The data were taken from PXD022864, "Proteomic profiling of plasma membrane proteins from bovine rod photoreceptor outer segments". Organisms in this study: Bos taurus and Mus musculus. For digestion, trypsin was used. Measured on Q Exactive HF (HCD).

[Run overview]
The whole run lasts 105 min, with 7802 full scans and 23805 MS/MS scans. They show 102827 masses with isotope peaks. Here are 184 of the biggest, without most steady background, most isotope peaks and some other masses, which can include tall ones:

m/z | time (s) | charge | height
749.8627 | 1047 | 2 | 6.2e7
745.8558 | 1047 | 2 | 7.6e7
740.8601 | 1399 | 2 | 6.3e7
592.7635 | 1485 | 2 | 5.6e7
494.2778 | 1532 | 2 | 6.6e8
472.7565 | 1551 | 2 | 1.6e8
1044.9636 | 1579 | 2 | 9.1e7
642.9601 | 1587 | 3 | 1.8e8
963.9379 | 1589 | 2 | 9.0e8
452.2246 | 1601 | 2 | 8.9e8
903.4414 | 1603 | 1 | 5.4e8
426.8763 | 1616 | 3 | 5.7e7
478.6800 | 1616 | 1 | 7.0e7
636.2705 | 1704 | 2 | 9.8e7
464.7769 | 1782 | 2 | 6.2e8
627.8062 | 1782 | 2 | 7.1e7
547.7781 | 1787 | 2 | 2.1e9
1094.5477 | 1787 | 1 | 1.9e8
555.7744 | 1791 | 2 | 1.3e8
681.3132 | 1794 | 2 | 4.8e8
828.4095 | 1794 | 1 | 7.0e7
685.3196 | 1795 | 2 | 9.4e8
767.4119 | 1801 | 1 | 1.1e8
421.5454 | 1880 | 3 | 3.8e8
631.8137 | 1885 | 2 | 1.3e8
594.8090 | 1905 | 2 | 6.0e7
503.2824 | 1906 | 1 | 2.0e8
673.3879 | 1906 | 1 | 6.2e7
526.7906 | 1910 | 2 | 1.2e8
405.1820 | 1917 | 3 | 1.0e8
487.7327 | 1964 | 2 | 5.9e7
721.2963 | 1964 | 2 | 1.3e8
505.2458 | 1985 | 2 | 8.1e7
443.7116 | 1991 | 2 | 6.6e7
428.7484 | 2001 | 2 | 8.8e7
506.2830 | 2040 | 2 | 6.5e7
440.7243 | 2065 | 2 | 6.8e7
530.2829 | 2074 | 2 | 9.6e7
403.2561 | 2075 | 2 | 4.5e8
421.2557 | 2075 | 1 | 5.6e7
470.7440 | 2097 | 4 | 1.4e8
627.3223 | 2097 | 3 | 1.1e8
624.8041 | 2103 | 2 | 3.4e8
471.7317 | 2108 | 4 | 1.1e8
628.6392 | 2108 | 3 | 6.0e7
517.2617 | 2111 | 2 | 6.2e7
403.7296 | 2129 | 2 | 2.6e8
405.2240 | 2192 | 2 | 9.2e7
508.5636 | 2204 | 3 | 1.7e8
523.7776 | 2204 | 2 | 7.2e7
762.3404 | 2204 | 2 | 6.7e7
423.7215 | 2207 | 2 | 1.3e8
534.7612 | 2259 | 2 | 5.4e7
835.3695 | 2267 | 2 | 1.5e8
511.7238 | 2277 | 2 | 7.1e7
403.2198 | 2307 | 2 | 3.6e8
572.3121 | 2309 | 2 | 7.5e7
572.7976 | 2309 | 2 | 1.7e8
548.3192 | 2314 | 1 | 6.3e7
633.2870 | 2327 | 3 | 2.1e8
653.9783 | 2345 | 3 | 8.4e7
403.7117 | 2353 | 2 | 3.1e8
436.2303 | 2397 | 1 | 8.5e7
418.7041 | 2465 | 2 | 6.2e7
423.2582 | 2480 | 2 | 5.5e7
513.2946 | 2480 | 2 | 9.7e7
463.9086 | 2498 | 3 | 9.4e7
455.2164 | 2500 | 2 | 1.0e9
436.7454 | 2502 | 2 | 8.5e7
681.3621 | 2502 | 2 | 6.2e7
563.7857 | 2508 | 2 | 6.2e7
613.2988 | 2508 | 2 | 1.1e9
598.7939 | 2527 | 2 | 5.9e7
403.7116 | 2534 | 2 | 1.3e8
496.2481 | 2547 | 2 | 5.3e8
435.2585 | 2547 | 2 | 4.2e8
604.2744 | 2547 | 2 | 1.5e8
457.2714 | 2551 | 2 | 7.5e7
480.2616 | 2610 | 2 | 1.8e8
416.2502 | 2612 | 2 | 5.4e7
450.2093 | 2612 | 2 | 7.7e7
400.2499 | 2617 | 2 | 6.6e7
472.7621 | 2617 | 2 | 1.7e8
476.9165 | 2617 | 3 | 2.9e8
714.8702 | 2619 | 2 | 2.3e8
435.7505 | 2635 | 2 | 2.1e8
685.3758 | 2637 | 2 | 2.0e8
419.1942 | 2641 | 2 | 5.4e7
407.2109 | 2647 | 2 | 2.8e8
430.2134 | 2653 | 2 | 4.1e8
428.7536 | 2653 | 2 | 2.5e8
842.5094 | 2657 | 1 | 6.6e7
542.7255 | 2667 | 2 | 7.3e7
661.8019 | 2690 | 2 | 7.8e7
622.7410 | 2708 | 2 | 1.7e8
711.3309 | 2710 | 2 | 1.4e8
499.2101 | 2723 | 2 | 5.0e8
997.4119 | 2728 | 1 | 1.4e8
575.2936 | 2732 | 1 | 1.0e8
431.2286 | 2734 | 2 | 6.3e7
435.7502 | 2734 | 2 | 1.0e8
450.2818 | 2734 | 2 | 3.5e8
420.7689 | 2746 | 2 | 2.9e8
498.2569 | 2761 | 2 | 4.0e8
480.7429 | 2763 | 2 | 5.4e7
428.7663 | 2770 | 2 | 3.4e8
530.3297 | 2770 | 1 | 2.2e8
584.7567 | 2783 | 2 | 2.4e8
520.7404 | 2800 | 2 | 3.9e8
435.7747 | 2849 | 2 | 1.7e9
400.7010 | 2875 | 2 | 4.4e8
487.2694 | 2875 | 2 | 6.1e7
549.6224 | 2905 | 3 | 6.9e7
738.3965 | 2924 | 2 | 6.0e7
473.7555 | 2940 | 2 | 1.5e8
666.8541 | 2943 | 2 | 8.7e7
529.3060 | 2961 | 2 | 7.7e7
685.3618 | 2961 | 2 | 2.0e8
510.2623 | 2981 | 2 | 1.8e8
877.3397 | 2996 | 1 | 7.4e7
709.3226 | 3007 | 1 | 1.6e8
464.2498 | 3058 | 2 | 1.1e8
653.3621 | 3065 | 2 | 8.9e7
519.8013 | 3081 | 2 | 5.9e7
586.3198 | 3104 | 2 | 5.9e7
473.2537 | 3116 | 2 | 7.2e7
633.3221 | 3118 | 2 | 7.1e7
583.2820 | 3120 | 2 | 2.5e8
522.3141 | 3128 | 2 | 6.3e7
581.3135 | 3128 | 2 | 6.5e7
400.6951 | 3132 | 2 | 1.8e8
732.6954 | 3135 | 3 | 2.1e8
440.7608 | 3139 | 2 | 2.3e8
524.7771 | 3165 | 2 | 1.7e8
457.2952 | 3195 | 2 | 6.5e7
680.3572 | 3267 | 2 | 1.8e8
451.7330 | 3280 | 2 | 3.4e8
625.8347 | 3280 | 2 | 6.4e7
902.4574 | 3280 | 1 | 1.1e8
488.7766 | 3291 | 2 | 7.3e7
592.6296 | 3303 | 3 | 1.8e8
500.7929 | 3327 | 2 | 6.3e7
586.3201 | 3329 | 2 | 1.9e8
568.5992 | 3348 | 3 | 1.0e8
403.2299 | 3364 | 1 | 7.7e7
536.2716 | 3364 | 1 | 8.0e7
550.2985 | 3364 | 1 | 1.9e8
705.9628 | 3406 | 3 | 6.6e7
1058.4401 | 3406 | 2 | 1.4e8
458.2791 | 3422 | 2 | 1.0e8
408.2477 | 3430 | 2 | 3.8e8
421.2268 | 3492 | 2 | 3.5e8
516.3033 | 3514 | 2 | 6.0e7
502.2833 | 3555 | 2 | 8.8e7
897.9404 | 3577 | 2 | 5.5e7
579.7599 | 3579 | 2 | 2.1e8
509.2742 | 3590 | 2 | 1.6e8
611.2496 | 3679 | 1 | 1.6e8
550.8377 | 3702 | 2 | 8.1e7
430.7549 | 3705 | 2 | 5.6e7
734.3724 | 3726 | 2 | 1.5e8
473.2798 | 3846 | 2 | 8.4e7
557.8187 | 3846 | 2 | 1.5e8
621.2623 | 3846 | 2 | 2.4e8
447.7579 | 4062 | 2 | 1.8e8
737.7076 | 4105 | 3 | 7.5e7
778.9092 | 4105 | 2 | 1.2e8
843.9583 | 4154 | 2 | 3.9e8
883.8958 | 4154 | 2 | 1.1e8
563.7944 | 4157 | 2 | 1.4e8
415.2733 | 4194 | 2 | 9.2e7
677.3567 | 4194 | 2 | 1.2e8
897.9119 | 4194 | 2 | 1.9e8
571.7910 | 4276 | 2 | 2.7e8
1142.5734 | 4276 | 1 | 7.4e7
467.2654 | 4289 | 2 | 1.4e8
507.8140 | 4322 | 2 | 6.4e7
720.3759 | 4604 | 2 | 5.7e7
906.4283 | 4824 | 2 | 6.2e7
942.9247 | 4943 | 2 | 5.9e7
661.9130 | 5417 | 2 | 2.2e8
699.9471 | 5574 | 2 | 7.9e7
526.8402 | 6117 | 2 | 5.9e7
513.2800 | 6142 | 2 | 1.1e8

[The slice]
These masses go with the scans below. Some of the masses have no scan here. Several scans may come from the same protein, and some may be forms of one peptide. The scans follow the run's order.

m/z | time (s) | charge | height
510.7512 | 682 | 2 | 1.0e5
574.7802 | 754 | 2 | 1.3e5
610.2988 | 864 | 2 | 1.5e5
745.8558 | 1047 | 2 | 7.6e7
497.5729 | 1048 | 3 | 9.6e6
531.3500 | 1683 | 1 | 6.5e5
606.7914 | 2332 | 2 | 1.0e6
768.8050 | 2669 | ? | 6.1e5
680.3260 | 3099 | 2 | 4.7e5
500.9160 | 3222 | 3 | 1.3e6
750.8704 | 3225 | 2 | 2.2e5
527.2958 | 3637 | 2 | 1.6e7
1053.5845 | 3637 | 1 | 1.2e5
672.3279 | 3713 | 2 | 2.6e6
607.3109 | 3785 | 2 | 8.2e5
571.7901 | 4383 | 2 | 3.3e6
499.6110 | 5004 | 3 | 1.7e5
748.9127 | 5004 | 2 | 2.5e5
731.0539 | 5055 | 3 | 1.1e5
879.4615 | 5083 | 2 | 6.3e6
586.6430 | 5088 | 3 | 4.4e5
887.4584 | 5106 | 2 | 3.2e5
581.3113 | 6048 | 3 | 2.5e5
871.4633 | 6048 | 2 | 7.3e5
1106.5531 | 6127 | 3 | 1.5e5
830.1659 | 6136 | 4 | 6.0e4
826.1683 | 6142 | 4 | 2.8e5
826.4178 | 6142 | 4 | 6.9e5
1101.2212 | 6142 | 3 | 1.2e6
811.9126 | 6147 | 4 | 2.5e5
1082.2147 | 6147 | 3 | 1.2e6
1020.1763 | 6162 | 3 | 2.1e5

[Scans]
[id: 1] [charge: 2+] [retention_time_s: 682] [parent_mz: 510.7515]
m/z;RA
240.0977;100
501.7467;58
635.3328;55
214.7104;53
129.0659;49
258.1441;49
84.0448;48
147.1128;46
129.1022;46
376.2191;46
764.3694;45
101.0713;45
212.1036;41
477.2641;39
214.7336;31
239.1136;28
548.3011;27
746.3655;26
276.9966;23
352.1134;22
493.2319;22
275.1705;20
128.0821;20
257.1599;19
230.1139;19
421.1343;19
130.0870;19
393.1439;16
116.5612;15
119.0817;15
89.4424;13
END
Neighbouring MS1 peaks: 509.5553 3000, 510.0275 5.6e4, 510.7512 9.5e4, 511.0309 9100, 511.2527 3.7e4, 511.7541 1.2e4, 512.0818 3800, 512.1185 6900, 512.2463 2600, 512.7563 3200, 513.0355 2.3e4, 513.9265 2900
Match: QQESATTQK
Posterior probability: 0.99
Assigned peaks: 84.0448 imm. E-H2O; 101.0713 a1; 129.1022 y1-H2O; 130.0870 y1-NH3; 147.1128 y1; 212.1036 internal-TQ-H2O; 230.1139 internal-TQ; 239.1136 b2-H2O; 240.0977 b2-NH3; 257.1599 y2-H2O; 258.1441 y2-NH3; 275.1705 y2; 376.2191 y3; 477.2641 y4; 501.7467 precursor-H2O^2; 548.3011 y5; 635.3328 y6; 746.3655 y7-H2O; 764.3694 y7

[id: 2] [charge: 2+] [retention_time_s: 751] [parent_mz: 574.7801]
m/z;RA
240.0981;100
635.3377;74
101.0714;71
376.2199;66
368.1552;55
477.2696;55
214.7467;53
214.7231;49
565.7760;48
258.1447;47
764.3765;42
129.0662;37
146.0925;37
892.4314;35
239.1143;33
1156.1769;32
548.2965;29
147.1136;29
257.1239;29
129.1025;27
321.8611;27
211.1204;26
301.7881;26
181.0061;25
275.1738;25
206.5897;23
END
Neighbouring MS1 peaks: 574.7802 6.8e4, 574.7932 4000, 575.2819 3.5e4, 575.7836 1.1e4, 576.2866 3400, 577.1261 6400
Against scan 1, this peptide measures about 128.06 Da heavier. The peaks in common include scan 1's y1, y2, y3, y4, y5, y6 and y7.
Match: QQQESATTQK
Posterior probability: 0.99
Assigned peaks: 101.0714 a1; 129.1025 y1-H2O; 147.1136 y1; 239.1143 b2-H2O; 240.0981 b2-NH3; 257.1239 b2; 258.1447 y2-NH3; 275.1738 y2; 368.1552 b3-NH3; 376.2199 y3; 477.2696 y4; 548.2965 y5; 565.7760 precursor-H2O^2; 635.3377 y6; 764.3765 y7; 892.4314 y8

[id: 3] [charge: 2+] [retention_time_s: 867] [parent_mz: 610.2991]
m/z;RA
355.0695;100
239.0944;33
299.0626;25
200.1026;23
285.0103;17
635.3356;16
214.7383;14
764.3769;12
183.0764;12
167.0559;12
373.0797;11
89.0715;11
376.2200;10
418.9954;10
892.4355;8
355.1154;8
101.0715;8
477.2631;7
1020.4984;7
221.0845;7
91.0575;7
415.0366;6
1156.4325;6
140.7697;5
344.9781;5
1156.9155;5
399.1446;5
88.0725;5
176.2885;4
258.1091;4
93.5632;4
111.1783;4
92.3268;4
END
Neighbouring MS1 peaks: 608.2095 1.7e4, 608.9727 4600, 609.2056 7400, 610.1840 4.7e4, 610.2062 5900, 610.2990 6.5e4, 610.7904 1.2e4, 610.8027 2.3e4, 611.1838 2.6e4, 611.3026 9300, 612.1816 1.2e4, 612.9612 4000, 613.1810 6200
Compared with scan 2, this peptide measures about 71.04 Da heavier. Recurring here: that scan's y3, y4, y6, y7 and y8.
Match: AQQQESATTQK
Posterior probability: 0.99
Assigned peaks: 101.0715 imm. Q; 183.0764 b2-NH3; 200.1026 b2; 376.2200 y3; 477.2631 y4; 635.3356 y6; 764.3769 y7; 892.4355 y8; 1020.4984 y9

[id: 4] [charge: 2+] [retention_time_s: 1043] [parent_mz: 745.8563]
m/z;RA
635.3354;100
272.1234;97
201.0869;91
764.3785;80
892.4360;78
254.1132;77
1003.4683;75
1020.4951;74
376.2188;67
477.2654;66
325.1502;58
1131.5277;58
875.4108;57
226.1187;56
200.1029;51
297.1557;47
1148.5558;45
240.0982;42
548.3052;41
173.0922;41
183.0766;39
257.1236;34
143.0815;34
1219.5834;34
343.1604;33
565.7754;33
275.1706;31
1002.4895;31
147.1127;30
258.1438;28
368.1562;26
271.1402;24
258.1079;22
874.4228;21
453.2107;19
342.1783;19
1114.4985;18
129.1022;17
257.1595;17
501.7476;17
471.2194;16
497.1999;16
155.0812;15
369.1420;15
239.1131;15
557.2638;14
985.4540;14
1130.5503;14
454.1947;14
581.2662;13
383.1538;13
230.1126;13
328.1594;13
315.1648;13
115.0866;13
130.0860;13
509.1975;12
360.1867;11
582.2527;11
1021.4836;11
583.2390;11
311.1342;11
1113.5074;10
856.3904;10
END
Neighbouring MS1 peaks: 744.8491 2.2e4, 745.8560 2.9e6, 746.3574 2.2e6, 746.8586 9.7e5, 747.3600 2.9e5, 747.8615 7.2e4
Compared with scan 3, the neutral mass is about 271.11 Da heavier. The peaks in common include scan 3's y3, y4, y6, y7, y8 and y9. Moved by the same mass: that scan's b2 to 471.2194 (b5 here).
Match: EAAAQQQESATTQK
Posterior probability: 0.99
Assigned peaks: 115.0866 internal-AA-CO; 129.1022 y1-H2O; 130.0860 y1-NH3; 143.0815 internal-AA; 147.1127 y1; 173.0922 a2; 183.0766 b2-H2O; 200.1029 internal-AQ; 201.0869 b2; 230.1126 internal-TQ; 240.0982 internal-QE-H2O; 254.1132 b3-H2O; 257.1236 internal-QQ; 257.1595 y2-H2O; 258.1079 internal-QE; 258.1438 y2-NH3; 271.1402 internal-AAQ; 272.1234 b3; 275.1706 y2; 315.1648 a4; 325.1502 b4-H2O; 328.1594 internal-AQQ; 342.1783 internal-AAAQ; 343.1604 b4; 376.2188 y3; 453.2107 b5-H2O; 454.1947 b5-NH3; 471.2194 b5; 477.2654 y4; 501.7476 y9-H2O^2; 548.3052 y5; 565.7754 y10-H2O^2; 581.2662 b6-H2O; 582.2527 b6-NH3; 635.3354 y6; 764.3785 y7; 874.4228 y8-H2O; 875.4108 y8-NH3; 892.4360 y8; 1002.4895 y9-H2O; 1003.4683 y9-NH3; 1020.4951 y9; 1130.5503 y10-H2O; 1131.5277 y10-NH3; 1148.5558 y10; 1219.5834 y11

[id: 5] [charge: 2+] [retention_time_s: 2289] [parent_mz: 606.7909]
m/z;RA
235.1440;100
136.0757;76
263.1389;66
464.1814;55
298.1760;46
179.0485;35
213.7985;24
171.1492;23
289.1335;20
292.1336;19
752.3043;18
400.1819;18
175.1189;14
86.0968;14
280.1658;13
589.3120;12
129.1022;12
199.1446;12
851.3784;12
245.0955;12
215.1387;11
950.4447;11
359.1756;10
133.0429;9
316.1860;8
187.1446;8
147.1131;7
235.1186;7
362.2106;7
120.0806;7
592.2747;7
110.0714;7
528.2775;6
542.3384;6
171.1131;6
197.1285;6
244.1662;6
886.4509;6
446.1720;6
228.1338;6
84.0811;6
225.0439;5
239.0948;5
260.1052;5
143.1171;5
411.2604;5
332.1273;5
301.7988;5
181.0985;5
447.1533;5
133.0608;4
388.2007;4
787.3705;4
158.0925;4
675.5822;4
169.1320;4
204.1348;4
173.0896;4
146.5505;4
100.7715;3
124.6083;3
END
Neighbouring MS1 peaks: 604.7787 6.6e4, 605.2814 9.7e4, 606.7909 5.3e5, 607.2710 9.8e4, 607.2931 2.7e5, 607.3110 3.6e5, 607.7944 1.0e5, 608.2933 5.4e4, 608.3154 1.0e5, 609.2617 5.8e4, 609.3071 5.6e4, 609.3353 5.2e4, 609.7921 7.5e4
Match: YVVVC(cam)KPM(ox)SN
Posterior probability: 0.95
Assigned peaks: 84.0811 imm. K-NH3; 133.0429 imm. C(cam); 133.0608 y1; 136.0757 imm. Y; 171.1492 internal-VV-CO; 199.1446 internal-VV; 235.1440 a2; 245.0955 internal-PM(ox); 260.1052 internal-VC(cam); 263.1389 b2; 289.1335 internal-C(cam)K; 332.1273 internal-PM(ox)S; 359.1756 internal-VVC(cam); 362.2106 b3; 388.2007 internal-VC(cam)K; 400.1819 y4-CH4SO; 446.1720 y4-H2O; 447.1533 y4-NH3; 464.1814 y4; 528.2775 y5-CH4SO; 592.2747 y5; 752.3043 y6; 851.3784 y7; 886.4509 y8-CH4SO; 950.4447 y8

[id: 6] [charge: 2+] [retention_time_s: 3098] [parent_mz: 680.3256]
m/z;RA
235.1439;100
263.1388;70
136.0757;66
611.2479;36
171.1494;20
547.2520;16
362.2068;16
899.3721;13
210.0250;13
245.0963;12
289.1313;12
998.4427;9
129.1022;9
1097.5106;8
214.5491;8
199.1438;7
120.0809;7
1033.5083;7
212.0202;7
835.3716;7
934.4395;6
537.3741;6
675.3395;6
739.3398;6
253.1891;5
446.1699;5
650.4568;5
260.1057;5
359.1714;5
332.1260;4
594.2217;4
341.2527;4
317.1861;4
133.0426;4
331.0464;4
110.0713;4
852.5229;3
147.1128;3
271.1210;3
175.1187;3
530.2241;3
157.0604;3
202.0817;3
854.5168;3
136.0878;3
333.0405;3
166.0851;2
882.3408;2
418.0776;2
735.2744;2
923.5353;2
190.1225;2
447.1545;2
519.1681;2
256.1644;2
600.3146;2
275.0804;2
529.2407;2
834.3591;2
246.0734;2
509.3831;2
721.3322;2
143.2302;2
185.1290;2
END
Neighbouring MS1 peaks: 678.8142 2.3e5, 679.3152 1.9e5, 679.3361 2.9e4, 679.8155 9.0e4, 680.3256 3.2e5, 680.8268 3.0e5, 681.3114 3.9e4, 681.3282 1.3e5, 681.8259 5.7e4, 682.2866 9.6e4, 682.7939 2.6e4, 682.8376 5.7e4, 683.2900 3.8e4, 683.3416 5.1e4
Against scan 5, this peptide measures about 147.07 Da heavier. The peaks in common include scan 5's b2 and b3. Moved by the same mass: scan 5's y4 to 611.2479 (y5 here), y5 to 739.3398 (y6 here), y6 to 899.3721 (y7 here), y7 to 998.4427 (y8 here), y8 to 1097.5106 (y9 here).
Match: YVVVC(cam)KPM(ox)SNF
Posterior probability: 0.95
Assigned peaks: 120.0809 imm. F; 133.0426 imm. C(cam); 136.0757 imm. Y; 166.0851 y1; 171.1494 internal-VV-CO; 199.1438 internal-VV; 202.0817 internal-SN; 235.1439 a2; 245.0963 internal-PM(ox); 260.1057 internal-VC(cam); 263.1388 b2; 289.1313 internal-C(cam)K; 332.1260 internal-PM(ox)S; 359.1714 internal-VVC(cam); 362.2068 b3; 446.1699 internal-PM(ox)SN; 547.2520 y5-CH4SO; 594.2217 y5-NH3; 611.2479 y5; 721.3322 y6-H2O; 739.3398 y6; 835.3716 y7-CH4SO; 882.3408 y7-NH3; 899.3721 y7; 934.4395 y8-CH4SO; 998.4427 y8; 1033.5083 y9-CH4SO; 1097.5106 y9

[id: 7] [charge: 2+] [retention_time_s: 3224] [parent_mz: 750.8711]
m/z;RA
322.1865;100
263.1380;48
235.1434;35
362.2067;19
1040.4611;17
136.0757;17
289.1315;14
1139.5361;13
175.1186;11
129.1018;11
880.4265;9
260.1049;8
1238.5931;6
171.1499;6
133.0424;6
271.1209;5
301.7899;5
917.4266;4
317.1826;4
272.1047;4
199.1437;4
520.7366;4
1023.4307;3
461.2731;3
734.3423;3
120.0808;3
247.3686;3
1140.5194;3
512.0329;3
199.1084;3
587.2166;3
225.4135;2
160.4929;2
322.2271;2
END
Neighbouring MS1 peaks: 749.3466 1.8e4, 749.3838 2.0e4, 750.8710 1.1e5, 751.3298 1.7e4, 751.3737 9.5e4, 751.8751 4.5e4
Compared with scan 6, this peptide measures about 141.09 Da heavier. Shared peaks include that scan's b2 and b3. Shifted by that mass: scan 6's y6 to 880.4265 (y7 here), y7 to 1040.4611 (y8 here), y8 to 1139.5361 (y9 here), y9 to 1238.5931 (y10 here).
Match: YVVVC(cam)KPMSN(deam)FR
Posterior probability: 0.99
Assigned peaks: 120.0808 imm. F; 133.0424 imm. C(cam); 136.0757 imm. Y; 171.1499 internal-VV-CO; 175.1186 y1; 199.1437 internal-VV; 235.1434 a2; 260.1049 internal-VC(cam); 263.1380 b2; 289.1315 internal-C(cam)K; 322.1865 y2; 362.2067 b3; 461.2731 b4; 520.7366 y8^2; 880.4265 y7; 1023.4307 y8-NH3; 1040.4611 y8; 1139.5361 y9; 1238.5931 y10

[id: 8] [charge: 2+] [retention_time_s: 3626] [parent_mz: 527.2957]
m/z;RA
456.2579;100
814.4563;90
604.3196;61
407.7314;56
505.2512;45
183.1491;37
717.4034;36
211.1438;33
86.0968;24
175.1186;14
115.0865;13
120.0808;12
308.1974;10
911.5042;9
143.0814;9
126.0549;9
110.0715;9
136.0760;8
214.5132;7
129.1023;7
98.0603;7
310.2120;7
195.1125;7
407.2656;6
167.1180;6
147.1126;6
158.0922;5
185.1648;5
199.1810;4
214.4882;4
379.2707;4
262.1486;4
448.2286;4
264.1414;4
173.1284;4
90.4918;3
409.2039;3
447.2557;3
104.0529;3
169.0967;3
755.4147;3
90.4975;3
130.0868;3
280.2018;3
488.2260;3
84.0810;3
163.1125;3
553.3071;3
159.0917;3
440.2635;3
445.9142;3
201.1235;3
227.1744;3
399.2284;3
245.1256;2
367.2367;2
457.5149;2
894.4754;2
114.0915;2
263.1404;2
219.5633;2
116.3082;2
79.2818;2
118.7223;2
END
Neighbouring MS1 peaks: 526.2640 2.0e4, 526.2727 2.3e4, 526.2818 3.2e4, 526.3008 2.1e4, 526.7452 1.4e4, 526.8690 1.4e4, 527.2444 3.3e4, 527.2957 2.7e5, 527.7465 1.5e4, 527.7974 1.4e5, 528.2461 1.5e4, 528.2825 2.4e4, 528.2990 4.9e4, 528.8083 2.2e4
Match: AAPPLVGWSR
Posterior probability: 0.99
Assigned peaks: 86.0968 imm. L/I; 115.0865 a2; 143.0814 b2; 158.0922 y1-NH3; 159.0917 imm. W; 167.1180 internal-PP-CO; 169.0967 internal-AP; 175.1186 y1; 183.1491 internal-PL-CO; 195.1125 internal-PP; 211.1438 internal-PL; 245.1256 y2-NH3; 262.1486 y2; 308.1974 internal-PPL; 310.2120 internal-PLV; 407.2656 internal-PPLV; 407.7314 y7^2; 447.2557 y8-H2O^2; 448.2286 y3; 456.2579 y8^2; 488.2260 y4-NH3; 505.2512 y4; 604.3196 y5; 717.4034 y6; 814.4563 y7; 894.4754 y8-NH3; 911.5042 y8

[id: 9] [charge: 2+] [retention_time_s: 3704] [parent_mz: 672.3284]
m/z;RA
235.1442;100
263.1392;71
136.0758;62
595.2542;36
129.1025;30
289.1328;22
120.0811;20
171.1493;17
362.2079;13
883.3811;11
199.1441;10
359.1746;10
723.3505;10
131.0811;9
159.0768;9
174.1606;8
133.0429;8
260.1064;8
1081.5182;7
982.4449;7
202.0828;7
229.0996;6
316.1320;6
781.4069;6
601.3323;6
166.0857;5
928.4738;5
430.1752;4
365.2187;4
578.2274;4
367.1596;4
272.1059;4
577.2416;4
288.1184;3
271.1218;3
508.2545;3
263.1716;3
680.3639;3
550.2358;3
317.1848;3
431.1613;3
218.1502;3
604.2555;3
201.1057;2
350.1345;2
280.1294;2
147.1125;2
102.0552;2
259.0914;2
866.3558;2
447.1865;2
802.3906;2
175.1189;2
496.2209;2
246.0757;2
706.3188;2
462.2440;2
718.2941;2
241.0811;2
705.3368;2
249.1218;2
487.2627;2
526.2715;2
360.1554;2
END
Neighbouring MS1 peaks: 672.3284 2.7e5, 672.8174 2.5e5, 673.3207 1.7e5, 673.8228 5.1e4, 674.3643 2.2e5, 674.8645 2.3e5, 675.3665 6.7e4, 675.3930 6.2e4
Relative to scan 6, the neutral mass is about 15.99 Da lighter. Shared peaks include scan 6's b2, b3 and y1. Shifted by that mass: scan 6's y5 to 595.2542, y6 to 723.3505, y7 to 883.3811, y8 to 982.4449, y9 to 1081.5182.
Match: YVVVC(cam)KPMSNF
Posterior probability: 0.99
Assigned peaks: 120.0811 imm. F; 133.0429 imm. C(cam); 136.0758 imm. Y; 166.0857 y1; 171.1493 internal-VV-CO; 199.1441 internal-VV; 201.1057 internal-PM-CO; 202.0828 internal-SN; 229.0996 internal-PM; 235.1442 a2; 260.1064 internal-VC(cam); 263.1392 b2; 280.1294 y2; 289.1328 internal-C(cam)K; 316.1320 internal-PMS; 350.1345 y3-NH3; 359.1746 internal-VVC(cam); 362.2079 b3; 367.1596 y3; 430.1752 internal-PMSN; 577.2416 y5-H2O; 578.2274 y5-NH3; 595.2542 y5; 705.3368 y6-H2O; 706.3188 y6-NH3; 723.3505 y6; 866.3558 y7-NH3; 883.3811 y7; 982.4449 y8; 1081.5182 y9

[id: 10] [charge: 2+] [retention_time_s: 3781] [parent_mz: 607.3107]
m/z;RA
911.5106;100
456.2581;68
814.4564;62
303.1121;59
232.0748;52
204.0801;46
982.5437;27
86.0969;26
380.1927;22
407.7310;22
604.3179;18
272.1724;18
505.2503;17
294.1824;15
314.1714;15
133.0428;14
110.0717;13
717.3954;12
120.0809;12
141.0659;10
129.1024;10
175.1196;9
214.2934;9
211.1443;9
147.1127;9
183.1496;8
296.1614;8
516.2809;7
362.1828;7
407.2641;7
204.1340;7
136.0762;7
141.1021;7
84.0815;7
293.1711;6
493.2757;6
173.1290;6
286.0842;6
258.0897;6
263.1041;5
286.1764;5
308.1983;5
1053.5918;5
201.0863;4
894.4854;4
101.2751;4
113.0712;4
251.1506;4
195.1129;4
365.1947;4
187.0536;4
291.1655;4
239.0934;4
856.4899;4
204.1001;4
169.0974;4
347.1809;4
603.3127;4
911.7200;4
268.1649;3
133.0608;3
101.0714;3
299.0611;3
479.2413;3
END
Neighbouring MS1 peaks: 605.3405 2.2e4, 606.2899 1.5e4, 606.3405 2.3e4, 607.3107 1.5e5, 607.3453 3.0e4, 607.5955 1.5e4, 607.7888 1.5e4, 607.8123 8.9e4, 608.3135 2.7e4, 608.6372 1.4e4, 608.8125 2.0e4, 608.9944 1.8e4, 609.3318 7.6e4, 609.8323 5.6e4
Relative to scan 8, the neutral mass is about 160.03 Da heavier. Shared peaks include scan 8's y1, y4, y5, y6, y7, y7^2, y8 and y8^2. Shifted by that mass: that scan's b2 to 303.1121 (b3 here).
Match: C(cam)AAPPLVGWSR
Posterior probability: 0.99
Assigned peaks: 86.0969 imm. L/I; 133.0428 a1; 141.1021 internal-AP-CO; 169.0974 internal-AP; 175.1196 y1; 183.1496 internal-PL-CO; 195.1129 internal-PP; 204.0801 a2; 211.1443 internal-PL; 232.0748 b2; 303.1121 b3; 308.1983 internal-PPL; 407.2641 internal-PPLV; 407.7310 y7^2; 456.2581 y8^2; 505.2503 y4; 604.3179 y5; 717.3954 y6; 814.4564 y7; 894.4854 y8-NH3; 911.5106 y8; 982.5437 y9; 1053.5918 y10

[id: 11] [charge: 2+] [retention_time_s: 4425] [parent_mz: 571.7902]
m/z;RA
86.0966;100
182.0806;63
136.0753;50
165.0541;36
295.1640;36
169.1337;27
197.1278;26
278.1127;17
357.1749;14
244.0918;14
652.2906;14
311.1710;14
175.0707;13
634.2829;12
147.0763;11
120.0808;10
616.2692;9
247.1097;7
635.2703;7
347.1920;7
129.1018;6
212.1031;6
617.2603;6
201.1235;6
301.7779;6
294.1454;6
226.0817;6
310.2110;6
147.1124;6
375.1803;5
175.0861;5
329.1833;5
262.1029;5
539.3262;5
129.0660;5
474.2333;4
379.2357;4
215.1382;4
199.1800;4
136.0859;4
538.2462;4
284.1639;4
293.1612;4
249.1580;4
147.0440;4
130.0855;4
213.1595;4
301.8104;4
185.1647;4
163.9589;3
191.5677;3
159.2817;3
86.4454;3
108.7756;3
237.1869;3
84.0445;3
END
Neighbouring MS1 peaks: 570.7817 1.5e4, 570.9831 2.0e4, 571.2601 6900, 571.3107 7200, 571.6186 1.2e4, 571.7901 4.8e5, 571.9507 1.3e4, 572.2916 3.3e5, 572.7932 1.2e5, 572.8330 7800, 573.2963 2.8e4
Match: SSSIYNPVIY
Posterior probability: 0.99
Assigned peaks: 86.0966 imm. L/I; 136.0753 imm. Y; 147.0763 a2; 169.1337 internal-PV-CO; 175.0707 b2; 182.0806 y1; 185.1647 internal-VI-CO; 197.1278 internal-PV; 201.1235 internal-SI; 212.1031 internal-NP; 213.1595 internal-VI; 244.0918 b3-H2O; 262.1029 b3; 278.1127 internal-YN; 295.1640 y2; 310.2110 internal-PVI; 311.1710 internal-NPV; 357.1749 b4-H2O; 474.2333 internal-YNPV; 538.2462 b5; 634.2829 b6-H2O; 635.2703 b6-NH3; 652.2906 b6

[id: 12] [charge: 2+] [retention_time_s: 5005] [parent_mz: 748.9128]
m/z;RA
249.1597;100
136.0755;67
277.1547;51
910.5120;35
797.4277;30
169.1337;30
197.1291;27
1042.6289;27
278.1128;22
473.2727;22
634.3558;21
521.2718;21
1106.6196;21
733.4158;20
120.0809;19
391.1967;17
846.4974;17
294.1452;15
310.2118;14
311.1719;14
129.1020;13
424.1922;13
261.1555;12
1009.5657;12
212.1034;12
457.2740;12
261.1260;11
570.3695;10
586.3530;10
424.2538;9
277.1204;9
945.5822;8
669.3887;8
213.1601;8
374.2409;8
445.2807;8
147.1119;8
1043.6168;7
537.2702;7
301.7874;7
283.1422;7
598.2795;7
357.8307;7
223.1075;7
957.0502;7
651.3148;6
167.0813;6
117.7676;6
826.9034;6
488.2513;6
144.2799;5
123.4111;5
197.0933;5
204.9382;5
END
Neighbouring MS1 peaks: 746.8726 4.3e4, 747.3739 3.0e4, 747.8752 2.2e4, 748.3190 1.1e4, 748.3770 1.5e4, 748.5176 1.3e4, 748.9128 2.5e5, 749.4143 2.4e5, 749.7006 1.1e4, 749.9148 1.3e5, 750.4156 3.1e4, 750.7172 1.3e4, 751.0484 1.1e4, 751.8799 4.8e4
Match: IYNPVIYIM(ox)LNK
Posterior probability: 0.99
Assigned peaks: 129.1020 y1-H2O; 136.0755 imm. Y; 147.1119 y1; 169.1337 internal-PV-CO; 197.1291 internal-PV; 212.1034 internal-NP; 213.1601 internal-VI; 249.1597 a2; 261.1260 internal-IM(ox); 261.1555 y2; 277.1547 b2; 278.1128 internal-YN; 310.2118 internal-PVI; 311.1719 internal-NPV; 374.2409 y3; 391.1967 b3; 424.1922 internal-YIM(ox); 424.2538 internal-NPVI; 457.2740 y4-CH4SO; 473.2727 internal-PVIY; 488.2513 b4; 521.2718 y4; 537.2702 internal-IYIM(ox); 634.3558 y5; 797.4277 y6; 910.5120 y7; 1009.5657 y8; 1042.6289 y9-CH4SO; 1106.6196 y9

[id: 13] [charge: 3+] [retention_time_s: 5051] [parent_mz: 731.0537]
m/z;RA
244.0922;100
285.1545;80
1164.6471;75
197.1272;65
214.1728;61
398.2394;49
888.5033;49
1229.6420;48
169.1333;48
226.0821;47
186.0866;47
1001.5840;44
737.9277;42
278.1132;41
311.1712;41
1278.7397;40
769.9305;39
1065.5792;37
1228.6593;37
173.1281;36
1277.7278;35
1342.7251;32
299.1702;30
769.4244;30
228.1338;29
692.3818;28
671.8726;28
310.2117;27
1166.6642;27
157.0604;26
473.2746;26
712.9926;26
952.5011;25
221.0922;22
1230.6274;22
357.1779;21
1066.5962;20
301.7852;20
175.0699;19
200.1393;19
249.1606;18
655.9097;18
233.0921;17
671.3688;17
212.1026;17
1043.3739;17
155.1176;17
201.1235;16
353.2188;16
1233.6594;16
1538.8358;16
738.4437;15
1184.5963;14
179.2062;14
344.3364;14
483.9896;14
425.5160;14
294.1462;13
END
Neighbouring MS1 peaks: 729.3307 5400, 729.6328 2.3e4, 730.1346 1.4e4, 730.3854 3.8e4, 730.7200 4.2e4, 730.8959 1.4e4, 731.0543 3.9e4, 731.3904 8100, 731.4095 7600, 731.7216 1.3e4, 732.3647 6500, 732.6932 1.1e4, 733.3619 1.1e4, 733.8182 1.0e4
Match: SSSIYNPVIYIM(ox)LNKQFR via the M+2 peak
Posterior probability: 0.90
Assigned peaks: 157.0604 b2-H2O; 175.0699 b2; 244.0922 b3-H2O; 357.1779 b4-H2O; 671.3688 y10^2; 671.8726 y10^2 13C; 692.3818 y5; 769.4244 y12^2; 769.9305 y12^2 13C; 888.5033 y7-CH4SO; 952.5011 y7; 1001.5840 y8-CH4SO; 1065.5792 y8; 1164.6471 y9-CH4SO; 1228.6593 y9; 1277.7278 y10-CH4SO; 1278.7397 y10-CH4SO 13C

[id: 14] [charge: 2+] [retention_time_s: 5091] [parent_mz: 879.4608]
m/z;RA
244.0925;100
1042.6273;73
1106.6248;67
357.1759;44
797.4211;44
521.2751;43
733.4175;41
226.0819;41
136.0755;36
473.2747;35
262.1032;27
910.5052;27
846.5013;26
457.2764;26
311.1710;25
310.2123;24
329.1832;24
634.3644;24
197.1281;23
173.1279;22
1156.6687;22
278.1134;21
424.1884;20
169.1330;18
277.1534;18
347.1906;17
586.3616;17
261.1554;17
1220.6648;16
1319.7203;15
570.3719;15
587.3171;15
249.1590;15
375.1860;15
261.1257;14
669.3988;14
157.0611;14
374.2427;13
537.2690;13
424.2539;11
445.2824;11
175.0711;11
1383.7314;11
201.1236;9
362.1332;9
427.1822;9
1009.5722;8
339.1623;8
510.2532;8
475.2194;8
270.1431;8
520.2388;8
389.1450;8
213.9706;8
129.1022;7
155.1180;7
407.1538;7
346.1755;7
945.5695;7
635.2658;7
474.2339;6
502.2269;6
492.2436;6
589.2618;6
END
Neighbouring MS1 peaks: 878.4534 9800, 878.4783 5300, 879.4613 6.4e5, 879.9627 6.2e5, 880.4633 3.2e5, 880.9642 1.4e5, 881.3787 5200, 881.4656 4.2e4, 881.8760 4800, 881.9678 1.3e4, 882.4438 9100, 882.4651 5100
Relative to scan 12, the neutral mass is about 261.10 Da heavier. Recurring here: scan 12's y2, y3, y4, y5, y6, y7, y8 and y9.
Match: SSSIYNPVIYIM(ox)LNK
Posterior probability: 0.99
Assigned peaks: 129.1022 y1-H2O; 136.0755 imm. Y; 157.0611 b2-H2O; 169.1330 internal-PV-CO; 173.1279 internal-SI-CO; 175.0711 b2; 197.1281 internal-PV; 201.1236 internal-SI; 244.0925 b3-H2O; 249.1590 internal-IY-CO; 261.1257 internal-IM(ox); 261.1554 y2; 262.1032 b3; 277.1534 internal-IY; 278.1134 internal-YN; 310.2123 internal-PVI; 311.1710 internal-NPV; 347.1906 a4; 357.1759 b4-H2O; 374.2427 y3; 375.1860 b4; 424.1884 internal-YIM(ox); 424.2539 internal-NPVI; 457.2764 y4-CH4SO; 473.2747 internal-PVIY; 474.2339 internal-YNPV; 520.2388 b5-H2O; 521.2751 y4; 586.3616 internal-PVIYI; 634.3644 y5; 635.2658 b6-NH3; 797.4211 y6; 846.5013 y7-CH4SO; 910.5052 y7; 945.5695 y8-CH4SO; 1009.5722 y8; 1042.6273 y9-CH4SO; 1106.6248 y9; 1156.6687 y10-CH4SO; 1220.6648 y10; 1383.7314 y11

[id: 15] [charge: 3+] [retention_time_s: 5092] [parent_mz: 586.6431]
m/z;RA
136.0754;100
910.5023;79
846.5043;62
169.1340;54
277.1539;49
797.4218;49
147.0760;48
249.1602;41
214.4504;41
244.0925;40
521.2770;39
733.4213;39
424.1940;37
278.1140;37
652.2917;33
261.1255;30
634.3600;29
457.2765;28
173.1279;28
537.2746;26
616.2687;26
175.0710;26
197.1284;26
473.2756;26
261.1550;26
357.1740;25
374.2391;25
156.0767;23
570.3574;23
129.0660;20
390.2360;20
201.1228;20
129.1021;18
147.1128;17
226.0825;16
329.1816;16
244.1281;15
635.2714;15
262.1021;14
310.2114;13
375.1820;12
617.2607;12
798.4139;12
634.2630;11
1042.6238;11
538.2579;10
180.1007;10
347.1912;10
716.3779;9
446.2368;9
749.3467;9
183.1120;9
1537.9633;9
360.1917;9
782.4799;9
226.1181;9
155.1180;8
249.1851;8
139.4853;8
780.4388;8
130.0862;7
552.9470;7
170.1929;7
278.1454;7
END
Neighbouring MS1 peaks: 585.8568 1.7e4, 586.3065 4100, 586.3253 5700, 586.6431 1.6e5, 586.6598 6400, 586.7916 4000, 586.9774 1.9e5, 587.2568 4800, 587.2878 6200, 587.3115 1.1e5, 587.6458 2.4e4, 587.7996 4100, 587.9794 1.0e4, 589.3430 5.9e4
Same neutral mass as scan 14, at another charge and at about the same time. Recurring here: scan 14's b3, b4, y2, y3, y4, y5, y6 and y7.
Match: SSSIYNPVIYIM(ox)LNK
Posterior probability: 0.99
Assigned peaks: 129.1021 y1-H2O; 130.0862 y1-NH3; 136.0754 imm. Y; 147.0760 a2; 147.1128 y1; 169.1340 internal-PV-CO; 173.1279 internal-SI-CO; 175.0710 b2; 183.1120 internal-SI-H2O; 197.1284 internal-PV; 201.1228 internal-SI; 244.0925 b3-H2O; 244.1281 y2-NH3; 249.1602 internal-IY-CO; 261.1255 internal-IM(ox); 261.1550 y2; 262.1021 b3; 277.1539 internal-IY; 278.1140 internal-YN; 310.2114 internal-PVI; 347.1912 a4; 357.1740 b4-H2O; 374.2391 y3; 375.1820 b4; 390.2360 internal-IYI; 457.2765 y4-CH4SO; 473.2756 internal-PVIY; 521.2770 y4; 537.2746 internal-IYIM(ox); 538.2579 b5; 570.3574 y5-CH4SO; 634.3600 y5; 635.2714 b6-NH3; 652.2917 b6; 733.4213 y6-CH4SO; 749.3467 b7; 797.4218 y6; 846.5043 y7-CH4SO; 910.5023 y7; 1042.6238 y9-CH4SO

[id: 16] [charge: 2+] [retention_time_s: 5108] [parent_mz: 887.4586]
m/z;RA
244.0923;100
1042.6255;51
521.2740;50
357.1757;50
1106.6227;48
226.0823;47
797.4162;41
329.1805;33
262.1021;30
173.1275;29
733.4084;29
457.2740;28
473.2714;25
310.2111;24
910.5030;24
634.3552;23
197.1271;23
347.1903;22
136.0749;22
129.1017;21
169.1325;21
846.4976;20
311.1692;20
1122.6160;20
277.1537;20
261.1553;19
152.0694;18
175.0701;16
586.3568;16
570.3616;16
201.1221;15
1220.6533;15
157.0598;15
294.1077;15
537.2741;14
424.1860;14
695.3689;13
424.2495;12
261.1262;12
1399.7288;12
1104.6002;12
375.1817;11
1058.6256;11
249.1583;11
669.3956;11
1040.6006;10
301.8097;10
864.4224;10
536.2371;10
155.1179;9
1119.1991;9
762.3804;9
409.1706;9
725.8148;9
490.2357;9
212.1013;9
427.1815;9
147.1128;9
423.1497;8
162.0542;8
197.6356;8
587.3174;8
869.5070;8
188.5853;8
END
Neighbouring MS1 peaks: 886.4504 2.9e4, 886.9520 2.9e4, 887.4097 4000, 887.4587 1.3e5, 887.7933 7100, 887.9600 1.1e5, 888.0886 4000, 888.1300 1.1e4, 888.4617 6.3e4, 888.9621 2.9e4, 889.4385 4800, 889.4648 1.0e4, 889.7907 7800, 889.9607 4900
Match: no reliable match

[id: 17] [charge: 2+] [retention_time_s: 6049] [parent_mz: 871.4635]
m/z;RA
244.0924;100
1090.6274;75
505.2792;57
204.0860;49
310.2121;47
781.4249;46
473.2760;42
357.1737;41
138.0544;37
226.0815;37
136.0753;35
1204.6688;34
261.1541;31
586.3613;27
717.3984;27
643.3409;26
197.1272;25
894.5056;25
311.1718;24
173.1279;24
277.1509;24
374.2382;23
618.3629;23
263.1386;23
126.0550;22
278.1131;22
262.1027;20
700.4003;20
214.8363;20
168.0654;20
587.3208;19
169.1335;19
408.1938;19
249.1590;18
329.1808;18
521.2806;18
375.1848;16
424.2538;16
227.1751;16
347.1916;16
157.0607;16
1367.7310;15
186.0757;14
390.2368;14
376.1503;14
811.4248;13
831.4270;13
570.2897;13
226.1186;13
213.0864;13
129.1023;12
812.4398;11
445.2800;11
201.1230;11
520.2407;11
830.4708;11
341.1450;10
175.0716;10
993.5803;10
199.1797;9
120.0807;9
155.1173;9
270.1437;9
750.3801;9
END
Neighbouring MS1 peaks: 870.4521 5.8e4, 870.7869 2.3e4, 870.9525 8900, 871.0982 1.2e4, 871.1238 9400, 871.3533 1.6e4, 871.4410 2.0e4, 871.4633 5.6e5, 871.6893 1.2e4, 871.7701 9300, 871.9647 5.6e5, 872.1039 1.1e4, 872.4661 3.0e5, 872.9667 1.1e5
Compared with scan 14, the neutral mass is about 15.99 Da lighter. The peaks in common include that scan's b2, b3, b4, y2 and y3. Shifted by that mass: scan 14's y4 to 505.2792, y5 to 618.3629, y6 to 781.4249, y7 to 894.5056, y8 to 993.5803.
Match: SSSIYNPVIYIMLNK
Posterior probability: 0.99
Assigned peaks: 129.1023 y1-H2O; 136.0753 imm. Y; 157.0607 b2-H2O; 175.0716 b2; 244.0924 b3-H2O; 261.1541 y2; 262.1027 b3; 310.2121 internal-PVI; 311.1718 internal-NPV; 347.1916 a4; 357.1737 b4-H2O; 374.2382 y3; 375.1848 b4; 390.2368 internal-IYI; 408.1938 internal-YIM; 424.2538 internal-NPVI; 473.2760 internal-PVIY; 505.2792 y4; 520.2407 b5-H2O; 521.2806 internal-IYIM; 586.3613 internal-PVIYI; 618.3629 y5; 717.3984 internal-PVIYIM; 781.4249 y6; 894.5056 y7; 993.5803 y8; 1090.6274 y9; 1204.6688 y10; 1367.7310 y11

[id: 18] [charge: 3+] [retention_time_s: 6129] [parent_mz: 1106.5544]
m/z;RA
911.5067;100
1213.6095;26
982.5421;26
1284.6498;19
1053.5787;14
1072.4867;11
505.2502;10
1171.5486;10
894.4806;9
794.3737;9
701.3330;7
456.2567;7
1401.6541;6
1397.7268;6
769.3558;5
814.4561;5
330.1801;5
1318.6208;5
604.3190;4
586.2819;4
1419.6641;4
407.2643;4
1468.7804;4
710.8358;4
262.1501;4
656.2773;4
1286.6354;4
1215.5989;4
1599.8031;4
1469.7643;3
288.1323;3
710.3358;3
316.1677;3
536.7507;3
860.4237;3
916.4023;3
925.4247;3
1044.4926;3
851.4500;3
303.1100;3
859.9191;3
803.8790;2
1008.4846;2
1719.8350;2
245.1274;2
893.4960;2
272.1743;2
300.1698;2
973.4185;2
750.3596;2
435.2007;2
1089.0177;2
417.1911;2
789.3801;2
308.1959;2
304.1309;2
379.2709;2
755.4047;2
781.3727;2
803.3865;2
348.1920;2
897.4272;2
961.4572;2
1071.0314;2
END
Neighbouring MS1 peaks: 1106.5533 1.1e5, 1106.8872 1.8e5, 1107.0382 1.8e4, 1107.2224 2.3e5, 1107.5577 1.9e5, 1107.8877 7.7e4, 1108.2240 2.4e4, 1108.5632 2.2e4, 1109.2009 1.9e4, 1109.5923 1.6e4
Relative to scan 10, this peptide measures about 2104.03 Da heavier. Recurring here: scan 10's y4, y5, y7, y8, y8^2, y9 and y10.
Match: FGENHAIM(ox)GVVFTWIMALAC(cam)AAPPLVGWSR
Posterior probability: 0.99
Assigned peaks: 245.1274 y2-NH3; 262.1501 y2; 272.1743 internal-WI-CO; 288.1323 internal-TW; 300.1698 internal-WI; 303.1100 internal-AC(cam)A; 304.1309 internal-M(ox)GV; 308.1959 internal-PPL; 316.1677 internal-IMA; 330.1801 internal-VFT-H2O; 348.1920 internal-VFT; 407.2643 internal-PPLV; 417.1911 internal-FTW-H2O; 435.2007 internal-FTW; 456.2567 y8^2; 505.2502 y4; 536.7507 b10^2; 586.2819 b11^2; 604.3190 y5; 656.2773 b6; 701.3330 b13-H2O^2; 710.3358 b13^2; 710.8358 b13^2 13C; 769.3558 b7; 794.3737 b14-H2O^2; 803.3865 b14^2; 814.4561 y7; 859.9191 b15^2; 860.4237 b15^2 13C; 893.4960 y8-H2O; 894.4806 y8-NH3; 911.5067 y8; 916.4023 b8; 973.4185 b9; 982.5421 y9; 1008.4846 b18-H2O^2; 1044.4926 b19-NH3^2; 1053.5787 y10; 1072.4867 b10; 1171.5486 b11; 1213.6095 y11; 1284.6498 y12; 1318.6208 b12; 1397.7268 y13; 1401.6541 b13-H2O; 1419.6641 b13; 1468.7804 y14; 1599.8031 y15

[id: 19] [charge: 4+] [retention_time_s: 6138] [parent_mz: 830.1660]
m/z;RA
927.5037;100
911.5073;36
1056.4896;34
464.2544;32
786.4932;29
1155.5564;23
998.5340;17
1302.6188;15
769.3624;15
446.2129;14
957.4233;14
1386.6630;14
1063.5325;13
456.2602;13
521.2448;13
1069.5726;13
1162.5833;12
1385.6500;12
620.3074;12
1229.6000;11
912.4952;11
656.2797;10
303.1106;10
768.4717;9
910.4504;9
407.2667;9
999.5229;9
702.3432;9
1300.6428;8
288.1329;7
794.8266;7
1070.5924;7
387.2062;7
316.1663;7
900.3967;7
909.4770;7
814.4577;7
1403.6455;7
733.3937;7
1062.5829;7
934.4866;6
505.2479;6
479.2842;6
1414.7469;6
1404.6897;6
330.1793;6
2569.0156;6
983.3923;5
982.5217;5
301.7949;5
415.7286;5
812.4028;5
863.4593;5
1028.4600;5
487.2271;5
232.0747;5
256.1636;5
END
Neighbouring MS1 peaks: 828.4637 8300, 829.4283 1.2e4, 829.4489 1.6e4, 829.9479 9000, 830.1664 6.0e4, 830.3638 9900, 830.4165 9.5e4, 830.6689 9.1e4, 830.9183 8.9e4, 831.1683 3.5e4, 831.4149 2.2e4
Match: FGENHAIMGVVFTWIMALAC(cam)AAPPLVGW(ox)SR
Posterior probability: 0.99
Assigned peaks: 232.0747 internal-AC(cam); 256.1636 internal-GVV; 288.1329 internal-TW; 303.1106 internal-AC(cam)A; 316.1663 internal-AIM; 387.2062 internal-MGVV; 407.2667 internal-PPLV; 415.7286 y7^2; 446.2129 y3-H2O; 464.2544 y8^2; 521.2448 y4; 620.3074 y5; 656.2797 b6; 702.3432 b13^2; 733.3937 y6; 769.3624 b7; 900.3967 b8; 909.4770 y8-H2O; 927.5037 y8; 957.4233 b9; 998.5340 y9; 1056.4896 b10; 1069.5726 y10; 1155.5564 b11; 1229.6000 y11; 1300.6428 y12; 1302.6188 b12; 1385.6500 b13-H2O; 1386.6630 b13-NH3

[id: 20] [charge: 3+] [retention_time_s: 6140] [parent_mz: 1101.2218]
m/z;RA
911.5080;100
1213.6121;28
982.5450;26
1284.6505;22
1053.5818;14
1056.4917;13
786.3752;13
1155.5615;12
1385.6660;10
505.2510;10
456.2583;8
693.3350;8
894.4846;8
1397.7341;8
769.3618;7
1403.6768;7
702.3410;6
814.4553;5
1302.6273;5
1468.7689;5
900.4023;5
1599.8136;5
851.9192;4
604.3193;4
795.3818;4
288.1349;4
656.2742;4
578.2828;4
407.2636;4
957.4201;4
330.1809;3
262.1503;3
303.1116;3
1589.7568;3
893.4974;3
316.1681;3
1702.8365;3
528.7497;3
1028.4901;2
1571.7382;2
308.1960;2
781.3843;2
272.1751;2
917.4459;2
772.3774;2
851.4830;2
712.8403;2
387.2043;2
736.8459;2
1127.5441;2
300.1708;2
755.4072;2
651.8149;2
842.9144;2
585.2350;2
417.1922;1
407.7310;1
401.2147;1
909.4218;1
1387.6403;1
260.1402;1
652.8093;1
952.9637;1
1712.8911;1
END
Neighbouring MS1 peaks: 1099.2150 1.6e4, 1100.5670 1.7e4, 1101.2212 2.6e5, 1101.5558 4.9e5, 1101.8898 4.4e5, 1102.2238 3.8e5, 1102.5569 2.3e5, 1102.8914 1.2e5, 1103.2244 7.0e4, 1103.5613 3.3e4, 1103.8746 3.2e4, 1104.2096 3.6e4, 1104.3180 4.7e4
Compared with scan 19, the neutral mass is about 15.99 Da lighter. Recurring here: scan 19's b6, b7, b8, b9, b10, b11, b12 and b13^2. Shifted by that mass, divided by the ion's charge: that scan's y4 to 505.2510, y5 to 604.3193, y7^2 to 407.7310, y8 to 911.5080, y8^2 to 456.2583.
Match: FGENHAIMGVVFTWIMALAC(cam)AAPPLVGWSR
Posterior probability: 0.99
Assigned peaks: 260.1402 internal-TW-CO; 262.1503 y2; 272.1751 internal-WI-CO; 288.1349 internal-TW; 300.1708 internal-WI; 303.1116 internal-AC(cam)A; 308.1960 internal-PPL; 316.1681 internal-AIM; 387.2043 internal-MGVV; 401.2147 internal-TWI; 407.2636 internal-PPLV; 407.7310 y7^2; 456.2583 y8^2; 505.2510 y4; 528.7497 b10^2; 578.2828 b11^2; 585.2350 b5; 604.3193 y5; 651.8149 b12^2; 656.2742 b6; 693.3350 b13-H2O^2; 702.3410 b13^2; 769.3618 b7; 786.3752 b14-H2O^2; 795.3818 b14^2; 814.4553 y7; 842.9144 b15-H2O^2; 851.9192 b15^2; 893.4974 y8-H2O; 894.4846 y8-NH3; 900.4023 b8; 911.5080 y8; 917.4459 b16^2; 952.9637 b17^2; 957.4201 b9; 982.5450 y9; 1028.4901 a10; 1053.5818 y10; 1056.4917 b10; 1155.5615 b11; 1213.6121 y11; 1284.6505 y12; 1302.6273 b12; 1385.6660 b13-H2O; 1397.7341 y13; 1403.6768 b13; 1468.7689 y14; 1571.7382 b14-H2O; 1589.7568 b14; 1599.8136 y15; 1702.8365 b15; 1712.8911 y16

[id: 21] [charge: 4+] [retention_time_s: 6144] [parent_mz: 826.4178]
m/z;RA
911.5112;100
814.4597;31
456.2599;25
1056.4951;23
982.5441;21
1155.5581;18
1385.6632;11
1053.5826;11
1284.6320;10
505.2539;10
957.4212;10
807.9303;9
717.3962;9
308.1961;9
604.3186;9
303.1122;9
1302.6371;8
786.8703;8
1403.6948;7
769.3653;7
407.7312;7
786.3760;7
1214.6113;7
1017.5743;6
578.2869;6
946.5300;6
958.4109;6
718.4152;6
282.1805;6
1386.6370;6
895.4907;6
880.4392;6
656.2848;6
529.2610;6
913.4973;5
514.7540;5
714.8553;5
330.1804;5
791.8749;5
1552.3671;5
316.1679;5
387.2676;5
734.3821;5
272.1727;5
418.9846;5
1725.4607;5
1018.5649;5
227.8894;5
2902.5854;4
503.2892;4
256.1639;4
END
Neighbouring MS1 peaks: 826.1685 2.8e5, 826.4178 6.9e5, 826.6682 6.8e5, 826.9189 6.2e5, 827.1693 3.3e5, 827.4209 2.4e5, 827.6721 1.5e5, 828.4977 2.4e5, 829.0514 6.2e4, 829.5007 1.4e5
Match: FGENHAIMGVVFTWIMALAC(cam)AAPPLVGWSR via the M+1 peak
Posterior probability: 0.99
Assigned peaks: 256.1639 internal-GVV; 303.1122 internal-AC(cam)A; 308.1961 internal-PPL; 316.1679 internal-AIM; 407.7312 y7^2; 456.2599 y8^2; 505.2539 y4; 578.2869 b11^2; 604.3186 y5; 656.2848 b6; 717.3962 y6; 769.3653 b7; 786.3760 b14-H2O^2; 786.8703 b14-NH3^2; 814.4597 y7; 911.5112 y8; 957.4212 b9; 982.5441 y9; 1053.5826 y10; 1056.4951 b10; 1155.5581 b11; 1284.6320 y12; 1302.6371 b12; 1385.6632 b13-H2O; 1386.6370 b13-NH3; 1403.6948 b13

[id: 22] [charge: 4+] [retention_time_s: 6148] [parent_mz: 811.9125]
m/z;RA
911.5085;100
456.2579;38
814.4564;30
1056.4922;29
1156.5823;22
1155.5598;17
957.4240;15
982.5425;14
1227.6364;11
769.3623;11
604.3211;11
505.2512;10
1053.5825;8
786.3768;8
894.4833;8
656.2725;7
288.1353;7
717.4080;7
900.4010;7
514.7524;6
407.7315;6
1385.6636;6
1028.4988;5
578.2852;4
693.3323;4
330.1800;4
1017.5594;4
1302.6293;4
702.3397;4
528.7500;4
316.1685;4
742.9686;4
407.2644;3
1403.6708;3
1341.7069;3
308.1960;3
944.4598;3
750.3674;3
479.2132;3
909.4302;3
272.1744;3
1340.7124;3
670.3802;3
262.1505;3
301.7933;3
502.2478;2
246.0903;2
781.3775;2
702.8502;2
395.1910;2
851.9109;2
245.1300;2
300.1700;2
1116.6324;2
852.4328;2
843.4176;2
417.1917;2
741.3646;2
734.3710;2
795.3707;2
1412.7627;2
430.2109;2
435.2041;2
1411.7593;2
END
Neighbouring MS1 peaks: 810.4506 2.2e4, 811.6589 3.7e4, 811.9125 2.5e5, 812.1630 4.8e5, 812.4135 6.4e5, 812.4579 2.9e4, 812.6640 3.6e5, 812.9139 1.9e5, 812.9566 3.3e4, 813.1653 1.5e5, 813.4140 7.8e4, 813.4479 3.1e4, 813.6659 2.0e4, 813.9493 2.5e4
Against scan 20, this peptide measures about 57.02 Da lighter. Recurring here: scan 20's y4, y5, y7, y7^2, y8, y8^2, y9 and y10. Shifted by that mass: that scan's y11 to 1156.5823, y12 to 1227.6364, y13 to 1340.7124, y14 to 1411.7593.
Match: FGENHAIMGVVFTWIMALACAAPPLVGWSR
Posterior probability: 0.99
Assigned peaks: 245.1300 internal-IM; 246.0903 internal-ACA; 262.1505 y2; 272.1744 internal-WI-CO; 288.1353 internal-TW; 300.1700 internal-WI; 308.1960 internal-PPL; 316.1685 internal-AIM; 407.2644 internal-PPLV; 407.7315 y7^2; 417.1917 internal-FTW-H2O; 430.2109 internal-VGWS; 435.2041 internal-FTW; 456.2579 y8^2; 479.2132 b9^2; 502.2478 internal-WIMA; 505.2512 y4; 528.7500 b10^2; 578.2852 b11^2; 604.3211 y5; 656.2725 b6; 693.3323 b13-H2O^2; 702.3397 b13^2; 717.4080 y6; 741.3646 a7; 769.3623 b7; 786.3768 b14-H2O^2; 814.4564 y7; 843.4176 b15-NH3^2; 894.4833 y8-NH3; 900.4010 b8; 911.5085 y8; 957.4240 b9; 982.5425 y9; 1028.4988 a10; 1053.5825 y10; 1056.4922 b10; 1155.5598 b11; 1156.5823 y11; 1227.6364 y12; 1302.6293 b12; 1340.7124 y13; 1341.7069 y13 13C; 1385.6636 b13-H2O; 1403.6708 b13; 1411.7593 y14; 1412.7627 y14 13C

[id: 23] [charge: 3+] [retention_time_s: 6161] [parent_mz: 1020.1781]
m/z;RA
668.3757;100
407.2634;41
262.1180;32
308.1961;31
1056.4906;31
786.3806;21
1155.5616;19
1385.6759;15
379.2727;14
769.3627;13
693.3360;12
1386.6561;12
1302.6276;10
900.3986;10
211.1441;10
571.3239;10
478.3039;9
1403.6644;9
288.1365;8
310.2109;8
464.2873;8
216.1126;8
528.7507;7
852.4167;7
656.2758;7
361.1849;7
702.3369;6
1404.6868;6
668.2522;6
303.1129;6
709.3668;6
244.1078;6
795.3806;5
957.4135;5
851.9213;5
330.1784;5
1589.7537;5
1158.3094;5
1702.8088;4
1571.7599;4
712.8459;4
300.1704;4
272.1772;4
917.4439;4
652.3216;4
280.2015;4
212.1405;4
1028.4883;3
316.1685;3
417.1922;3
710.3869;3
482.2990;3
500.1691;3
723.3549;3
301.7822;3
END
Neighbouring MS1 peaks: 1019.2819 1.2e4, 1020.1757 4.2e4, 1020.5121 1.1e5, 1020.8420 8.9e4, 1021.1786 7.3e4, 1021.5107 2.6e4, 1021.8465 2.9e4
Relative to scan 22, this peptide measures about 186.11 Da lighter. Shared peaks include scan 22's b8, b9, b10, b10^2, b11, b12, b13 and b13^2.
Match: FGENHAIMGVVFTWIMALAC(cam)AAPPLVGW
Posterior probability: 0.99
Assigned peaks: 211.1441 internal-PL; 244.1078 y2-H2O; 262.1180 y2; 272.1772 internal-WI-CO; 288.1365 internal-MGV; 300.1704 internal-WI; 303.1129 internal-AC(cam)A; 308.1961 internal-PPL; 310.2109 internal-PLV; 316.1685 internal-AIM; 361.1849 y3; 407.2634 internal-PPLV; 464.2873 internal-PPLVG; 528.7507 b10^2; 571.3239 y5; 656.2758 b6; 668.3757 y6; 693.3360 b13-H2O^2; 702.3369 b13^2; 769.3627 b7; 786.3806 b14-H2O^2; 795.3806 b14^2; 851.9213 b15^2; 852.4167 b15^2 13C; 900.3986 b8; 917.4439 b16^2; 957.4135 b9; 1056.4906 b10; 1155.5616 b11; 1302.6276 b12; 1385.6759 b13-H2O; 1386.6561 b13-NH3; 1403.6644 b13; 1571.7599 b14-H2O; 1589.7537 b14

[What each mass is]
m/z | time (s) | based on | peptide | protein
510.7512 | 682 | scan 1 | QQESATTQK | Rho (or a close relative)
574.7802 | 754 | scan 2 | QQQESATTQK | Rho (or a close relative)
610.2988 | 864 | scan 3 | AQQQESATTQK | Rho (or a close relative)
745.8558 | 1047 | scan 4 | EAAAQQQESATTQK | Rho
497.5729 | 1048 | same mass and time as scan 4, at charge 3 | EAAAQQQESATTQK | Rho
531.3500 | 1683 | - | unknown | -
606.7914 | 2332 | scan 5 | YVVVC(cam)KPM(ox)SN | Rho
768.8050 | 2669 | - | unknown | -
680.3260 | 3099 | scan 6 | YVVVC(cam)KPM(ox)SNF | Rho
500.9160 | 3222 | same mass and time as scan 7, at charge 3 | YVVVC(cam)KPMSN(deam)FR | Rho
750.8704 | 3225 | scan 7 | YVVVC(cam)KPMSN(deam)FR | Rho
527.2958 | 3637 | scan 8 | AAPPLVGWSR | Rho
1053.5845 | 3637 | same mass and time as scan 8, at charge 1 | AAPPLVGWSR | Rho
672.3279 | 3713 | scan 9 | YVVVC(cam)KPMSNF | Rho
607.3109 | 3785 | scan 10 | C(cam)AAPPLVGWSR | Rho
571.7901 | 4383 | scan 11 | SSSIYNPVIY | Rho
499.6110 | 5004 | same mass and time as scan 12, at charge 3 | IYNPVIYIM(ox)LNK | Rho
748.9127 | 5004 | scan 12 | IYNPVIYIM(ox)LNK | Rho
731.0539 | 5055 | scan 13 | SSSIYNPVIYIM(ox)LNKQFR via the M+2 peak | Rho
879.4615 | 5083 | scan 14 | SSSIYNPVIYIM(ox)LNK | Rho
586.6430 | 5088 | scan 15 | SSSIYNPVIYIM(ox)LNK | Rho
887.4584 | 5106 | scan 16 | unknown | -
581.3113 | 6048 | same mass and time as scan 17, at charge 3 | SSSIYNPVIYIMLNK | Rho
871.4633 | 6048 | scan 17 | SSSIYNPVIYIMLNK | Rho
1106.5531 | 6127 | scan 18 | FGENHAIM(ox)GVVFTWIMALAC(cam)AAPPLVGWSR | Rho
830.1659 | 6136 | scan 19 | FGENHAIMGVVFTWIMALAC(cam)AAPPLVGW(ox)SR | Rho
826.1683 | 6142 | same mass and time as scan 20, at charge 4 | FGENHAIMGVVFTWIMALAC(cam)AAPPLVGWSR | Rho
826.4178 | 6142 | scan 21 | FGENHAIMGVVFTWIMALAC(cam)AAPPLVGWSR via the M+1 peak | Rho
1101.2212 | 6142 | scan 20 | FGENHAIMGVVFTWIMALAC(cam)AAPPLVGWSR | Rho
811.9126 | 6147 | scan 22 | FGENHAIMGVVFTWIMALACAAPPLVGWSR | Rho
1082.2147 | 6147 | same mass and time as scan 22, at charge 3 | FGENHAIMGVVFTWIMALACAAPPLVGWSR | Rho
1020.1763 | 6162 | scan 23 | FGENHAIMGVVFTWIMALAC(cam)AAPPLVGW | Rho

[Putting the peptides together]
- Scans 1, 2, 3, 4, 5, 6, 7, 8, 9, 10, 11, 12, 13, 14, 15, 17, 18, 19, 20, 21, 22 and 23: 15 peptides of Rhodopsin (Rho, P15409). These scans cover residues 136-177, 232-245 and 297-314 of its 348 residues. 3 of the peptides could also come from a close relative.